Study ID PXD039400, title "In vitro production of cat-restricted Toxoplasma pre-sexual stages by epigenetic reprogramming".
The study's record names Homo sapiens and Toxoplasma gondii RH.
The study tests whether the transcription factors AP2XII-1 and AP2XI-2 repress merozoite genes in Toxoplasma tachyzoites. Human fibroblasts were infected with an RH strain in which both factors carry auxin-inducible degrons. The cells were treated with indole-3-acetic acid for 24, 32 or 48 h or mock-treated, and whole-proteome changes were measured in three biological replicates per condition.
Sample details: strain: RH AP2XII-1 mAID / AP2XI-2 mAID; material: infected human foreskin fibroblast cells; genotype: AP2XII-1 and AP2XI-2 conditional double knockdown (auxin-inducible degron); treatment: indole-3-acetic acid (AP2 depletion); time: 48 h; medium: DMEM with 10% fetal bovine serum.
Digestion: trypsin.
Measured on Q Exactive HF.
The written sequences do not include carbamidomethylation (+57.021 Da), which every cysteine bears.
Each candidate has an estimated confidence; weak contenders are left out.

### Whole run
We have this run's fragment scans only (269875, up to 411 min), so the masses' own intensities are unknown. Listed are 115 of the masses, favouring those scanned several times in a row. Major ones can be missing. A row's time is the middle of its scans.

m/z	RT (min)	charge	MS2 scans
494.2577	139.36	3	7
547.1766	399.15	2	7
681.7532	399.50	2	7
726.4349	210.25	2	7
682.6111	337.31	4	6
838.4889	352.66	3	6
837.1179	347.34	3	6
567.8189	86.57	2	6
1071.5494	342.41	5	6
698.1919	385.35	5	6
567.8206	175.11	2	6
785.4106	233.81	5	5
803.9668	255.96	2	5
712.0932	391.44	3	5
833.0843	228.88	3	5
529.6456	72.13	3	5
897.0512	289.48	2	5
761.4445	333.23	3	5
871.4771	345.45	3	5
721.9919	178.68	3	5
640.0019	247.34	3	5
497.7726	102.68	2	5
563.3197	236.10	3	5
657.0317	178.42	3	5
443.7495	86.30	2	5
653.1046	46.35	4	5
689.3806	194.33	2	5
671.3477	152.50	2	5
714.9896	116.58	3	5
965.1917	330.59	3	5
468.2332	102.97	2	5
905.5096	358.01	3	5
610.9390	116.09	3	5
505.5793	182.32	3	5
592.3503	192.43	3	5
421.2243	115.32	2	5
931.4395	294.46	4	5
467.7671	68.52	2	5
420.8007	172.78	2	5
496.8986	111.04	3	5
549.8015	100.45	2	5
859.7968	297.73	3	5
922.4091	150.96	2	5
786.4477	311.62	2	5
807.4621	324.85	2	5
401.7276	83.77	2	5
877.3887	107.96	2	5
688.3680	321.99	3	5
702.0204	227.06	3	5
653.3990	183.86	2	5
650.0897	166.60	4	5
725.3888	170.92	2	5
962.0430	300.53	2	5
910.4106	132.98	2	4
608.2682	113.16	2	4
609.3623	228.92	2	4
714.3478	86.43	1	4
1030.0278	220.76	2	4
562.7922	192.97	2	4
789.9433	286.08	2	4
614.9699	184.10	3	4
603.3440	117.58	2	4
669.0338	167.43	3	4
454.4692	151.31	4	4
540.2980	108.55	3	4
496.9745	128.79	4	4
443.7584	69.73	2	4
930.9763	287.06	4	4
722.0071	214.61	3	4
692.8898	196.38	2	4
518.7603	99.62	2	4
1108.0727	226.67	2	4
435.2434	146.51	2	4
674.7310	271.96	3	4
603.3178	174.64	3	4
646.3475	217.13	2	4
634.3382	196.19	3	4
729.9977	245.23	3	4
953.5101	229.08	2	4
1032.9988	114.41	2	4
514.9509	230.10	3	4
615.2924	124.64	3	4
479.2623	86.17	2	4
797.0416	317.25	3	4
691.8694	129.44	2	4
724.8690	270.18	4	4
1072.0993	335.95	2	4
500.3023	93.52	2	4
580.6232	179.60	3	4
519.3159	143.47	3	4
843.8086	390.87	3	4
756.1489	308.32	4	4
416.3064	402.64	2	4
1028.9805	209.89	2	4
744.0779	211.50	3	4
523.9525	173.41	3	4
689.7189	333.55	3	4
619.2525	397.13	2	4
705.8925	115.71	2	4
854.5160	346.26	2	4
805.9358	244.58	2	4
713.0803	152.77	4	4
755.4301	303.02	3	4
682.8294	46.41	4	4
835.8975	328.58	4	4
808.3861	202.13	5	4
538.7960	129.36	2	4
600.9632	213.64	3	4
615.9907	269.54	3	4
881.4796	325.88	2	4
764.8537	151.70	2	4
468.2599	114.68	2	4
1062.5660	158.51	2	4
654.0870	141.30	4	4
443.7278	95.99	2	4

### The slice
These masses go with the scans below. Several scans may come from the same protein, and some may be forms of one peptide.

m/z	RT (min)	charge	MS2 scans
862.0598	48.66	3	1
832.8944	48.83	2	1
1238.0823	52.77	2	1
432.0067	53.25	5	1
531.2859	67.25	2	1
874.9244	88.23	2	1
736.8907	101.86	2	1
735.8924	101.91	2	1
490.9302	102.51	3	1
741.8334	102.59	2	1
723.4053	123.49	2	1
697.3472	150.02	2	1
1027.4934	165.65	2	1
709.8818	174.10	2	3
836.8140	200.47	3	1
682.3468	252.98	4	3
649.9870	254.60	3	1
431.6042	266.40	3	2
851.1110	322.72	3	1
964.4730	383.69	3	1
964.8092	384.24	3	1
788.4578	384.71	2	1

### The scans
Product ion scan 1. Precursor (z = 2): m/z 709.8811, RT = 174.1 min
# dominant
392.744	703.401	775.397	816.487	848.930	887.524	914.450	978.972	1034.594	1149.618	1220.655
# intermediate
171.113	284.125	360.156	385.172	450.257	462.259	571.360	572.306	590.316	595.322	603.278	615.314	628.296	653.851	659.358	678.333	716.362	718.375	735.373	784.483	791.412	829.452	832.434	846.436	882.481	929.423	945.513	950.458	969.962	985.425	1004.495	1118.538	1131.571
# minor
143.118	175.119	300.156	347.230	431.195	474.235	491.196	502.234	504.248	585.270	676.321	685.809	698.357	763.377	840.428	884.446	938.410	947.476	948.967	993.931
Possible peptides: {"TPADFALIQDSLK": 0.99}
Source protein: cGMP-dependent protein kinase (PKG, Q8MMZ7, Toxoplasma gondii)
Fragment annotation:
1149.62,y10
1220.66,y11
887.52,y8
1034.59,y9
816.49,y7
703.40,y6
590.32,y5
659.36,y12^2
572.31,y5-H2O
385.17,b4
284.13,internal PAD
171.11,a2
603.28,b6
716.36,b7
462.26,y4
615.31,internal PADFAL
829.45,b8
585.27,b6-H2O
502.23,internal PADFA
431.20,internal PADF
698.36,b7-H2O
347.23,y3

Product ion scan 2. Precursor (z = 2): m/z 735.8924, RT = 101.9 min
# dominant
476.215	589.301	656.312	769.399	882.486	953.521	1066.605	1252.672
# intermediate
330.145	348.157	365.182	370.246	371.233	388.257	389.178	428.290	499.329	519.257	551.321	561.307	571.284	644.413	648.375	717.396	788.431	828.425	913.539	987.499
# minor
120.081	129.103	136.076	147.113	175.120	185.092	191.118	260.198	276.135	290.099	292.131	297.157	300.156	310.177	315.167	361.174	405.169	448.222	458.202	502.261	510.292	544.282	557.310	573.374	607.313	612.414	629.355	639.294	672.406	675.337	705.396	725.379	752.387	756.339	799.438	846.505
Possible peptides: {"AFGEIALIHNTER": 0.99}
Source protein: cGMP-dependent protein kinase (PKG, Q8MMZ7, Toxoplasma gondii)
Fragment annotation:
953.52,y8
1252.67,y11
769.40,y6
882.49,y7
1066.61,y9
656.31,y5
589.30,b6
561.31,a6
519.26,y4
175.12,y1
276.14,b3
191.12,a2
120.08,immonium F
300.16,internal GEI

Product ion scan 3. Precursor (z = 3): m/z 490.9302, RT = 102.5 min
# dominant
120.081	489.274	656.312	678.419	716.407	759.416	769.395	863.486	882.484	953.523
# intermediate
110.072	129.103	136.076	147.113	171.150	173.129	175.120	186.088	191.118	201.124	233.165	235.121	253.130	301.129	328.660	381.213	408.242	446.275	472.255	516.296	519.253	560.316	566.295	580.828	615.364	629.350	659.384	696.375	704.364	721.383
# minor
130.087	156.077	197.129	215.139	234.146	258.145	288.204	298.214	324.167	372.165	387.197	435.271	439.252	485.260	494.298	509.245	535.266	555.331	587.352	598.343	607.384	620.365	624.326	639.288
The same neutral mass as scan 2, in a different charge state. Recurring here: scan 2's y1, y4, y5, y6, y7 and y8.
Possible peptides: {"AFGEIALIHNTER": 0.99}
Source protein: cGMP-dependent protein kinase (PKG, Q8MMZ7, Toxoplasma gondii)
Fragment annotation:
769.40,y6
953.52,y8
656.31,y5
882.48,y7
120.08,immonium F
519.25,y4
175.12,y1
191.12,a2
328.66,y5^2
110.07,immonium H
435.27,internal ALIH
298.21,internal IAL
639.29,y5-NH3
387.20,y3-H2O
485.26,p-NH3^3

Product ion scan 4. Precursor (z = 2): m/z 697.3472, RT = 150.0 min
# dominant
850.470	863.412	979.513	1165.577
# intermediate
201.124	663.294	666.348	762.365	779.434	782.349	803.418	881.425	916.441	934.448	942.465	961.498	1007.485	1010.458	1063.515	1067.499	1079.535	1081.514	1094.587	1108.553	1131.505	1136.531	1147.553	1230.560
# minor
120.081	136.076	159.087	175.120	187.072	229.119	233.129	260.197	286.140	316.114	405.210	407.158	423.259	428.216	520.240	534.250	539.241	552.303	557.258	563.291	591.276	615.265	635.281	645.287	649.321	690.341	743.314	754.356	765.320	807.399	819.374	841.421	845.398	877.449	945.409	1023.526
Possible peptides: {"DLGEEALNEYLK": 0.99}
Source protein: Mitochondrial 10-formyltetrahydrofolate dehydrogenase (ALDH1L2, Q3SY69, Homo sapiens)
Fragment annotation:
1165.58,y10
979.51,y8
850.47,y7
779.43,y6
666.35,y5
201.12,a2
1230.56,b11-NH3
1108.55,y9
961.50,y8-H2O
229.12,b2
552.30,y4
423.26,y3
286.14,b3
649.32,y5-NH3
136.08,immonium Y
407.16,internal NEY
428.22,internal EALN
615.27,b6
520.24,internal LNEY
187.07,internal GE
316.11,internal GEE
260.20,y2
Likely co-fragmented peptide: DKGNYGFVEFATVEETER, 3+, precursor 697.66. Ions: y1 175.12, y3 405.21, y4 534.25, b6 635.28, y5 663.29, y6 762.37, b7 782.35, y7 863.41, y8 934.45, b9 1010.46, y9 1081.51

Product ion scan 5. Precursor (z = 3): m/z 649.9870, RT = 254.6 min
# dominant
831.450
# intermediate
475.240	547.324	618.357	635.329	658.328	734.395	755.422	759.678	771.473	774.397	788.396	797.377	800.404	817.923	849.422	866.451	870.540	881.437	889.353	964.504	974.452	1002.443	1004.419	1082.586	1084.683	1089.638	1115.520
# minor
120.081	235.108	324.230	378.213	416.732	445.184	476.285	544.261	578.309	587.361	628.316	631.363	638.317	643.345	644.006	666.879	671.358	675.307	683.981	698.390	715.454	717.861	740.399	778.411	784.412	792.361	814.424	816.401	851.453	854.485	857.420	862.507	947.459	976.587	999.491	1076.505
Possible peptides: no reliable match

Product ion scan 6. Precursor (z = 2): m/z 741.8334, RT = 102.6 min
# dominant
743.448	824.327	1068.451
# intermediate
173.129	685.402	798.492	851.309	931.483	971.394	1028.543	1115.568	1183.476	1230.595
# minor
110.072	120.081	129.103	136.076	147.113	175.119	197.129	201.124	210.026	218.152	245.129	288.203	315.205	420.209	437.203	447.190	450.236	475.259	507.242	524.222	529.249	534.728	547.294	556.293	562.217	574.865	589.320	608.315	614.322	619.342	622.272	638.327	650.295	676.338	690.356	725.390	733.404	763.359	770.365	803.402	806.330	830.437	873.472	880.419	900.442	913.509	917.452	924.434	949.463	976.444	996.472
Possible peptides: {"SLVDPFSDDSSDAK": 0.99}
Source protein: Proteasome non-ATPase 26S subunit (TGRH88_048400, A0A7J6JW15, Toxoplasma gondii)
Fragment annotation:
1068.45,y10
824.33,y8
1183.48,y11
971.39,y9
173.13,a2
201.12,b2
534.73,y10^2
507.24,y5
622.27,y6
129.10,y1-H2O
447.19,internal DPFS
120.08,immonium F
562.22,internal PFSDD
147.11,y1
218.15,y2
420.21,y4
245.13,internal PF

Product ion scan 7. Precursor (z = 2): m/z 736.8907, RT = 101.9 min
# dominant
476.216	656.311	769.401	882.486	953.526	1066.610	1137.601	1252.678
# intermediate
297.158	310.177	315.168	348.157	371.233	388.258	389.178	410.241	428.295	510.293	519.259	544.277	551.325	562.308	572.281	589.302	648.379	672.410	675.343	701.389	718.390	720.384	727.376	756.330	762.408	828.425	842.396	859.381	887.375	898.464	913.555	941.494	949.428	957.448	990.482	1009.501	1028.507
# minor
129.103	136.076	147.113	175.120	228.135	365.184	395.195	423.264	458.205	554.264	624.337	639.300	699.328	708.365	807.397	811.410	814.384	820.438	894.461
Possible peptides: {"AFGEIALIHNTER picked at isotope +2": 0.99}
Source protein: cGMP-dependent protein kinase (PKG, Q8MMZ7, Toxoplasma gondii)
Fragment annotation:
953.53,y8
882.49,y7
1252.68,y11
769.40,y6
656.31,y5
1066.61,y9
589.30,b6
727.38,p-NH3^2
519.26,y4
175.12,y1

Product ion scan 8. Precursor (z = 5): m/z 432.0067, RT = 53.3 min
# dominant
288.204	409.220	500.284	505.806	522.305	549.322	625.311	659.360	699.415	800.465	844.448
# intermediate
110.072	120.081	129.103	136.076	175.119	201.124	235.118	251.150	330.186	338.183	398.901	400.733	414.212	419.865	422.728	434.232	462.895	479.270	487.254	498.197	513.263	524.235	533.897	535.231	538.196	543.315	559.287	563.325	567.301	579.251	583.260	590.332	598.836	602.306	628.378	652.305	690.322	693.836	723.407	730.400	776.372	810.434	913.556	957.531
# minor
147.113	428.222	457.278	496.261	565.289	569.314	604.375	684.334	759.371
Possible peptides: {"QDDSHTEEEKLNAHLAYR": 0.99}
Source protein: cGMP-dependent protein kinase (PKG, Q8MMZ7, Toxoplasma gondii)
Fragment annotation:
522.31,y4
409.22,y3
844.45,y7
659.36,y5
479.27,y8^2
422.73,y7^2
957.53,y8
175.12,y1
110.07,immonium H
338.18,y2
730.40,y6
330.19,y5^2
598.84,y10-H2O^2
136.08,immonium Y
543.32,y9^2
414.21,y7-NH3^2
Likely co-fragmented peptide: TPSPITAKPDIR, 3+, precursor 432.58. Ions: y2 288.20, y4 500.28, y5 628.38, y6 699.42, y7 800.47

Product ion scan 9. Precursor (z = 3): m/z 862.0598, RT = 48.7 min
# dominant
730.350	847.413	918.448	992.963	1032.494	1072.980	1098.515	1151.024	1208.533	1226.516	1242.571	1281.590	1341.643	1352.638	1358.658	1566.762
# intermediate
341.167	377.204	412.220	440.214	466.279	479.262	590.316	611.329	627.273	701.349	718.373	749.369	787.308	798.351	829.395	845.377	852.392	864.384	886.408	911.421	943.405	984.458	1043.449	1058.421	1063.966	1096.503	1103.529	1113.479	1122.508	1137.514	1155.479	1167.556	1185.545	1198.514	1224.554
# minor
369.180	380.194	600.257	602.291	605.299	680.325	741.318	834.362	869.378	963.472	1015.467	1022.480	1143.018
Possible peptides: {"APDGVCPDREEPGTANAEQGGVTEK": 0.99}
Source protein: cGMP-dependent protein kinase (PKG, Q8MMZ7, Toxoplasma gondii)
Fragment annotation:
1072.98,y20^2
1226.52,b11
992.96,y19^2
1208.53,y23^2
1032.49,y10
1358.66,y14
1341.64,y14-NH3
1151.02,y22^2
847.41,y8
918.45,y9
1103.53,y11
829.40,y8-H2O
1063.97,y20-H2O^2
1198.51,a11
590.32,y6
1122.51,y21^2
718.37,y7
412.22,a5
701.35,y7-NH3
984.46,y19-NH3^2
377.20,y3
627.27,internal PDREE
440.21,b5
1015.47,y10-NH3
369.18,internal PDGV
741.32,b14^2
869.38,b17^2

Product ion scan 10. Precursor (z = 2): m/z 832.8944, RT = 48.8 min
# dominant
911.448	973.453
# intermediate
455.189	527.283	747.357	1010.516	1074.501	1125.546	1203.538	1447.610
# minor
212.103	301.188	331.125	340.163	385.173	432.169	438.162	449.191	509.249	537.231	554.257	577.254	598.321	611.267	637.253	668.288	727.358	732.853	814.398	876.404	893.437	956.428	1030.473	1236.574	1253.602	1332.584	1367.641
Possible peptides: {"EAPNQDVPSEAPEGPK": 0.99}
Source protein: cGMP-dependent protein kinase (PKG, Q8MMZ7, Toxoplasma gondii)
Fragment annotation:
911.45,y9
1125.55,y11
1010.52,y10
527.28,y5
455.19,internal PNQD
598.32,y6
1236.57,y12-NH3
1253.60,y12
814.40,y8
893.44,y9-H2O
554.26,internal PNQDV
340.16,internal PNQ
1367.64,y13
727.36,y7
611.27,internal PSEAPE
732.85,y14^2
212.10,internal PN
301.19,y3
637.25,b6-H2O
385.17,internal PSEA
Likely co-fragmented peptide: TNDEETPEGLQNCR, 2+, precursor 831.86. Ions: b3 331.13, y3 449.19, y4 577.25, y6 747.36, y7 876.40, y8 973.45, y9 1074.50, y10 1203.54, y11 1332.58, y12 1447.61

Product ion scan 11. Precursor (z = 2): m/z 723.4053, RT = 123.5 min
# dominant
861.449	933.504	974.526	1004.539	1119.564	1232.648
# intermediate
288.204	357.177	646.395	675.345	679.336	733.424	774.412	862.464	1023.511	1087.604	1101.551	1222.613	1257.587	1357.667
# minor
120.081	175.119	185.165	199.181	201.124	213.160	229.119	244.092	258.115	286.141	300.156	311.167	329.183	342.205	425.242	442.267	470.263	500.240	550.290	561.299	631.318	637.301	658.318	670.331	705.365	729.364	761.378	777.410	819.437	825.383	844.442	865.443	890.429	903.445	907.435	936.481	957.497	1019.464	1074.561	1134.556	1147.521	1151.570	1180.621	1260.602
Possible peptides: {"VLIDAAESGSTLLR picked at isotope +1": 0.99}
Source protein: Proteasome non-ATPase 26S subunit (TGRH88_048400, A0A7J6JW15, Toxoplasma gondii)
Fragment annotation:
1119.56,y11
1232.65,y12
933.50,y9
1004.54,y10
733.42,y7
862.46,y8
646.40,y6
1101.55,y11-H2O
288.20,y2
213.16,b2
185.17,a2
175.12,y1
201.12,internal ID-CO
300.16,internal IDA
229.12,internal ID
342.21,internal LID

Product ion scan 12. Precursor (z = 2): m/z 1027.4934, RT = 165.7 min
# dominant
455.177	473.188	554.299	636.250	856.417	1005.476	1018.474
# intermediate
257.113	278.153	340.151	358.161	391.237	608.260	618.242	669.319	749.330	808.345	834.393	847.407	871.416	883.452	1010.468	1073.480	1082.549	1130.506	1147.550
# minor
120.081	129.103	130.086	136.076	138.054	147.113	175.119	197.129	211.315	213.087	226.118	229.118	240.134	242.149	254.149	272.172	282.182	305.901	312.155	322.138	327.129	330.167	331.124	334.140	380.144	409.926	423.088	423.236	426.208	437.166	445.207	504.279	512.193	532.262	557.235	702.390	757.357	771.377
Possible peptides: not identified

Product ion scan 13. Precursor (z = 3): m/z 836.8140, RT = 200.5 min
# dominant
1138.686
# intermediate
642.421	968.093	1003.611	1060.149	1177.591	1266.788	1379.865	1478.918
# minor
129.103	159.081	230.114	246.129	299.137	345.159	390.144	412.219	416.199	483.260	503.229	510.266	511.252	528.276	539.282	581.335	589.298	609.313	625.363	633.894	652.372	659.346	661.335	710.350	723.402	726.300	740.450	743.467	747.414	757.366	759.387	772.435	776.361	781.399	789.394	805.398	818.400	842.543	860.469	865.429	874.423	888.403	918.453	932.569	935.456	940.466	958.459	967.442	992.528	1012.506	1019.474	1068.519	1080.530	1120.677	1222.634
Possible peptides: {"SAACLAAGNTLVLKPAQVTPLTALK": 0.99}
Source protein: Mitochondrial 10-formyltetrahydrofolate dehydrogenase (ALDH1L2, Q3SY69, Homo sapiens)
Fragment annotation:
1138.69,y11
1379.87,y13
1003.61,y20^2
1266.79,y12
642.42,y6
1060.15,y21^2
968.09,y19^2
932.57,y18^2
1120.68,y11-H2O
743.47,y7
345.16,internal ACL
842.54,y8
633.89,y12^2
129.10,y1-H2O
390.14,b4
230.11,b3
503.23,b5
416.20,internal AACL

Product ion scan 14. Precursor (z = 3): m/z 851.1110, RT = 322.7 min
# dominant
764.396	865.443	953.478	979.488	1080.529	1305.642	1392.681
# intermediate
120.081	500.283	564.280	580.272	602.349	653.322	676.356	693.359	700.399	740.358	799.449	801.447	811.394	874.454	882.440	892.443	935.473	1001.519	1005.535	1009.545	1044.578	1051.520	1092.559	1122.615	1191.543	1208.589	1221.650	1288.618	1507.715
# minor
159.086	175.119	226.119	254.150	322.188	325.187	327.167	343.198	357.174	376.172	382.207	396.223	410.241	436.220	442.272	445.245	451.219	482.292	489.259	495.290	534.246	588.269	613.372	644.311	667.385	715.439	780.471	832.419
Possible peptides: {"VASLAALTAFVDSPQTSQALEEFR": 0.99}
Source protein: Proteasome non-ATPase 26S subunit (TGRH88_048400, A0A7J6JW15, Toxoplasma gondii)
Fragment annotation:
1305.64,y11
1080.53,y9
979.49,y8
764.40,y6
1392.68,y12
693.36,y5
892.44,y7
1507.72,y13
874.45,y7-H2O
1288.62,y11-NH3
580.27,y4
1208.59,y10
653.32,y11^2
120.08,immonium F
780.47,b9-H2O
644.31,y11-H2O^2
322.19,y2
495.29,b6-H2O
226.12,y3^2
442.27,b5
175.12,y1
343.20,internal ASLA
327.17,internal PQT

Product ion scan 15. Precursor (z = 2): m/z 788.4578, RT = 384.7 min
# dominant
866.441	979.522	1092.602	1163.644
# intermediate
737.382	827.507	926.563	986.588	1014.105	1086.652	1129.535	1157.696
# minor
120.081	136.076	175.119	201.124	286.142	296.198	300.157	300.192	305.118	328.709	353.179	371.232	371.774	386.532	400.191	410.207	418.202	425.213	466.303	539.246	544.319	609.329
Possible peptides: {"ISLVALIEQLASYR": 0.99}
Source protein: Proteasome non-ATPase 26S subunit (TGRH88_048400, A0A7J6JW15, Toxoplasma gondii)
Fragment annotation:
1163.64,y10
979.52,y8
1092.60,y9
866.44,y7
737.38,y6
609.33,y5
296.20,b3-H2O
466.30,b5-H2O
371.23,internal SLVA
300.19,internal SLV
425.21,y3
175.12,y1
201.12,b2
136.08,immonium Y

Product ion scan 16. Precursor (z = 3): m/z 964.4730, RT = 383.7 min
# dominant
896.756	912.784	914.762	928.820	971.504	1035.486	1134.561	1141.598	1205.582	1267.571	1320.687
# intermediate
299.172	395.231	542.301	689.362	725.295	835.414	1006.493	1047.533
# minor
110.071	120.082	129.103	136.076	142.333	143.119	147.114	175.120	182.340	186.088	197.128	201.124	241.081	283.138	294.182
Possible peptides: {"ANLVCSSLNEGEIDALAVAM[Oxidation]QFFTFK": 0.90}
Source protein: cGMP-dependent protein kinase (PKG, Q8MMZ7, Toxoplasma gondii)
Fragment annotation:
1134.56,y9
1035.49,y8
971.50,y8-CH4SO
1205.58,y10
542.30,y4
689.36,y5
299.17,b3
395.23,y3
186.09,b2
294.18,y2
147.11,y1
120.08,immonium F
129.10,y1-H2O

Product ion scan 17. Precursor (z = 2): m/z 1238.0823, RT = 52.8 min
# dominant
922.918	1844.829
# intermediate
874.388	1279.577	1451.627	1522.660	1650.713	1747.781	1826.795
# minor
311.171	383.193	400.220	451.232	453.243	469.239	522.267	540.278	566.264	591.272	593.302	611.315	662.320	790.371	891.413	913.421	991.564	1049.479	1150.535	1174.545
Possible peptides: {"QTVAASAPPGAAGDETSATGAAEEASR picked at isotope +2": 0.99}
Source protein: cGMP-dependent protein kinase (PKG, Q8MMZ7, Toxoplasma gondii)
Fragment annotation:
922.92,y20^2
1844.83,y20
1747.78,y19
1650.71,y18
1451.63,y15
1279.58,y13
1522.66,y16
1826.80,y20-H2O
874.39,y19^2
1150.54,y12
1049.48,y11
540.28,b6-H2O
790.37,y8
891.41,y9
383.19,b4-NH3
611.32,b7-H2O
451.23,internal PPGAAG
453.24,b5-H2O
662.32,y6
591.27,y5
311.17,b3-H2O
400.22,b4

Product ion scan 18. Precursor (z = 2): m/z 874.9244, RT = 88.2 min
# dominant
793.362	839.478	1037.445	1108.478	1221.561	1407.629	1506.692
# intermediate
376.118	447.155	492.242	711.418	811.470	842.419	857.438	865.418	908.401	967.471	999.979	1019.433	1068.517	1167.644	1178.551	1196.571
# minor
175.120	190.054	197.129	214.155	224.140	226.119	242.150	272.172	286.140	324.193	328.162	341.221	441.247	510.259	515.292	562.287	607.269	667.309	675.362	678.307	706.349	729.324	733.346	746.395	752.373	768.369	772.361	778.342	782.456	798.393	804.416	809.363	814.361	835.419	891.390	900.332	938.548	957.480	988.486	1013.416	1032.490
Possible peptides: {"QLVGELAEDSVDETSR picked at isotope +1": 0.99}
Source protein: Proteasome non-ATPase 26S subunit (TGRH88_048400, A0A7J6JW15, Toxoplasma gondii)
Fragment annotation:
1407.63,y13
1108.48,y10
1221.56,y11
1506.69,y14
1037.45,y9
793.36,y7
908.40,y8
865.42,p-H2O^2
492.24,y4
1019.43,y9-H2O
607.27,y5
510.26,b5-NH3
214.16,a2
341.22,b3
242.15,b2
175.12,y1
286.14,internal VGE
324.19,b3-NH3
224.14,b2-H2O

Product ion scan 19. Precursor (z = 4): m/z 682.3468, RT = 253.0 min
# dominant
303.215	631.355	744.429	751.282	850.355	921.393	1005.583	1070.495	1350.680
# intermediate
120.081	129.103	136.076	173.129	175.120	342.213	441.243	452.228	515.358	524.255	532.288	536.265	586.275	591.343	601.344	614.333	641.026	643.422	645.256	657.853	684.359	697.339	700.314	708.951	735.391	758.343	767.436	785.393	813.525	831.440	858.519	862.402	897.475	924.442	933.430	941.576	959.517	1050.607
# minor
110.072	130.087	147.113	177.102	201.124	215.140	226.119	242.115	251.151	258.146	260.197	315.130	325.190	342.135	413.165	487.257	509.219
Possible peptides: {"QGEPGSYFFIIHSGTFDVLVNDKR": 0.90}
Source protein: cGMP-dependent protein kinase (PKG, Q8MMZ7, Toxoplasma gondii)
Fragment annotation:
1350.68,y12
744.43,y6
631.36,y5
303.22,y2
532.29,y4
933.43,b17-H2O^2
120.08,immonium F
136.08,immonium Y
175.12,y1
614.33,y5-NH3
735.39,y13-H2O^2
242.12,internal PGS
315.13,b3
110.07,immonium H

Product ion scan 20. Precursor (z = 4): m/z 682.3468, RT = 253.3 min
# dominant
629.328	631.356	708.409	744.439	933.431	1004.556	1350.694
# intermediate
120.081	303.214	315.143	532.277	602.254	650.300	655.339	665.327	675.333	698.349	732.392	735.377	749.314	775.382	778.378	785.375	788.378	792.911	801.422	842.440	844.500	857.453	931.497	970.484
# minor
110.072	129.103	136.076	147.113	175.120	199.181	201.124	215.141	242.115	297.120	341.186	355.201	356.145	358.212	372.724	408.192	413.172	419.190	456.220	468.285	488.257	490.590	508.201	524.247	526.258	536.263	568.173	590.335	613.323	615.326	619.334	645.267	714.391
The same precursor as scan 19 and at about the same time. The peaks in common include scan 19's y1, y2, y4, y5, y6 and y12.
Possible peptides: {"QGEPGSYFFIIHSGTFDVLVNDKR": 0.90}
Source protein: cGMP-dependent protein kinase (PKG, Q8MMZ7, Toxoplasma gondii)
Fragment annotation:
1350.69,y12
744.44,y6
933.43,b17-H2O^2
1004.56,y17^2
631.36,y5
532.28,y4
303.21,y2
120.08,immonium F
735.38,y13-H2O^2
136.08,immonium Y
175.12,y1
297.12,b3-H2O
242.12,internal PGS
110.07,immonium H
372.72,y6^2

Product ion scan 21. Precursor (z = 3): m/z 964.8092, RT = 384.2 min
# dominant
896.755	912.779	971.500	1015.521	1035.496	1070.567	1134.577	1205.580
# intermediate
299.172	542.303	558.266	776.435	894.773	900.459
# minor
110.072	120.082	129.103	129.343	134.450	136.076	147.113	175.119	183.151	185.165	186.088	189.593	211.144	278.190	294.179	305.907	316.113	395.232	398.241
Possible peptides: {"ANLVCSSLNEGEIDALAVAM[Oxidation]QFFTFK picked at isotope +1": 0.85}
Source protein: cGMP-dependent protein kinase (PKG, Q8MMZ7, Toxoplasma gondii)
Fragment annotation:
1035.50,y8
1134.58,y9
971.50,y8-CH4SO
1070.57,y9-CH4SO
1205.58,y10
900.46,y7-CH4SO
299.17,b3
558.27,b5
542.30,y4
186.09,b2
398.24,b4
395.23,y3
316.11,internal EGE
294.18,y2
120.08,immonium F
129.10,y1-H2O
147.11,y1

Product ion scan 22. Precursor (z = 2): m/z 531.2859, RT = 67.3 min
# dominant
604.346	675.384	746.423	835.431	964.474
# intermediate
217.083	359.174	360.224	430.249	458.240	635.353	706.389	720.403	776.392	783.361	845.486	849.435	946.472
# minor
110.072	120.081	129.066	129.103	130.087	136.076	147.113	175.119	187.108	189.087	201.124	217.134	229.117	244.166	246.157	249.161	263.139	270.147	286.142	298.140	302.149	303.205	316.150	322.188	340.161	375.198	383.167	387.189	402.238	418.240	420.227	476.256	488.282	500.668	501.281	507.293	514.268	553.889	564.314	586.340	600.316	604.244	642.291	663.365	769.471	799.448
Possible peptides: {"TDVAAPFGGVK": 0.99}
Source protein: Mitochondrial 10-formyltetrahydrofolate dehydrogenase (ALDH1L2, Q3SY69, Homo sapiens)
Fragment annotation:
604.35,y6
746.42,y8
675.38,y7
845.49,y9
217.08,b2
360.22,y4
458.24,internal PFGGV
359.17,internal PFGG
316.15,b3
507.29,y5
129.10,y1-H2O
189.09,a2
120.08,immonium F
147.11,y1
286.14,internal DVA
302.15,internal PFG
387.19,b4
130.09,y1-NH3
298.14,b3-H2O
303.21,y3

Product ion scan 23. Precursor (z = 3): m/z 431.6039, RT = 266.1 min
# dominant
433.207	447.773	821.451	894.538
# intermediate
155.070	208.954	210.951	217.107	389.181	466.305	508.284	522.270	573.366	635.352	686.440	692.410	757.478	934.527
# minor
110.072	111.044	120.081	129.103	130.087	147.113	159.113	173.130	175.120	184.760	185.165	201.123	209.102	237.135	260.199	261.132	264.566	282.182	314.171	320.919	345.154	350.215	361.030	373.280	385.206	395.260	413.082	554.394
Possible peptides: {"VSLVHAIAELIK": 0.99}
Source protein: Proteasome non-ATPase 26S subunit (TGRH88_048400, A0A7J6JW15, Toxoplasma gondii)
Fragment annotation:
447.77,y8^2
894.54,y8
757.48,y7
686.44,y6
573.37,y5
373.28,y3
385.21,internal AIAE
260.20,y2
147.11,y1
350.22,internal LVH
110.07,immonium H
282.18,b3-H2O
130.09,y1-NH3
314.17,internal IAE
159.11,a2
129.10,y1-H2O

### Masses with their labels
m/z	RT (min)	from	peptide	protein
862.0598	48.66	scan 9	APDGVCPDREEPGTANAEQGGVTEK	PKG
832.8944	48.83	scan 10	EAPNQDVPSEAPEGPK	PKG
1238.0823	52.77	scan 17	QTVAASAPPGAAGDETSATGAAEEASR picked at isotope +2	PKG
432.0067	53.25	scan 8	QDDSHTEEEKLNAHLAYR	PKG
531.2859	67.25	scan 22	TDVAAPFGGVK	ALDH1L2
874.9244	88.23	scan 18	QLVGELAEDSVDETSR picked at isotope +1	Proteasome non-ATPase 26S subunit (A0A7J6JW15)
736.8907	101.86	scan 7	AFGEIALIHNTER picked at isotope +2	PKG
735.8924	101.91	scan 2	AFGEIALIHNTER	PKG
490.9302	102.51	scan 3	AFGEIALIHNTER	PKG
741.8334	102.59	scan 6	SLVDPFSDDSSDAK	Proteasome non-ATPase 26S subunit (A0A7J6JW15)
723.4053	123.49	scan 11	VLIDAAESGSTLLR picked at isotope +1	Proteasome non-ATPase 26S subunit (A0A7J6JW15)
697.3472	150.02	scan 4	DLGEEALNEYLK	ALDH1L2
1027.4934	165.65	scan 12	not assigned	-
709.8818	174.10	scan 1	TPADFALIQDSLK	PKG
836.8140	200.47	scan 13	SAACLAAGNTLVLKPAQVTPLTALK	ALDH1L2
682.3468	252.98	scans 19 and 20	QGEPGSYFFIIHSGTFDVLVNDKR	PKG
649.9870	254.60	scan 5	not assigned	-
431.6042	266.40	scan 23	VSLVHAIAELIK	Proteasome non-ATPase 26S subunit (A0A7J6JW15)
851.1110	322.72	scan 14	VASLAALTAFVDSPQTSQALEEFR	Proteasome non-ATPase 26S subunit (A0A7J6JW15)
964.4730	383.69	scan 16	ANLVCSSLNEGEIDALAVAM[Oxidation]QFFTFK	PKG
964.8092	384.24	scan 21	ANLVCSSLNEGEIDALAVAM[Oxidation]QFFTFK picked at isotope +1	PKG
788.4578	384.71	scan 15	ISLVALIEQLASYR	Proteasome non-ATPase 26S subunit (A0A7J6JW15)

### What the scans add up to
- Scans 1, 2, 3, 7, 8, 9, 10, 16, 17, 19, 20 and 21: 8 peptides of cGMP-dependent protein kinase (PKG, Q8MMZ7, Toxoplasma gondii). These scans cover residues 24-50, 69-93, 121-136, 153-170, 173-211, 219-242 and 251-263 of its 994 residues.
- Scans 4, 13 and 22: 3 peptides of Mitochondrial 10-formyltetrahydrofolate dehydrogenase (ALDH1L2, Q3SY69, Homo sapiens). These scans cover residues 605-629, 887-897 and 904-915 of its 923 residues.
- Scans 6, 11, 14, 15, 18 and 23: 6 peptides of Proteasome non-ATPase 26S subunit (TGRH88_048400, A0A7J6JW15, Toxoplasma gondii). These scans cover residues 16-39, 104-117, 243-256, 270-297 and 452-465 of its 520 residues.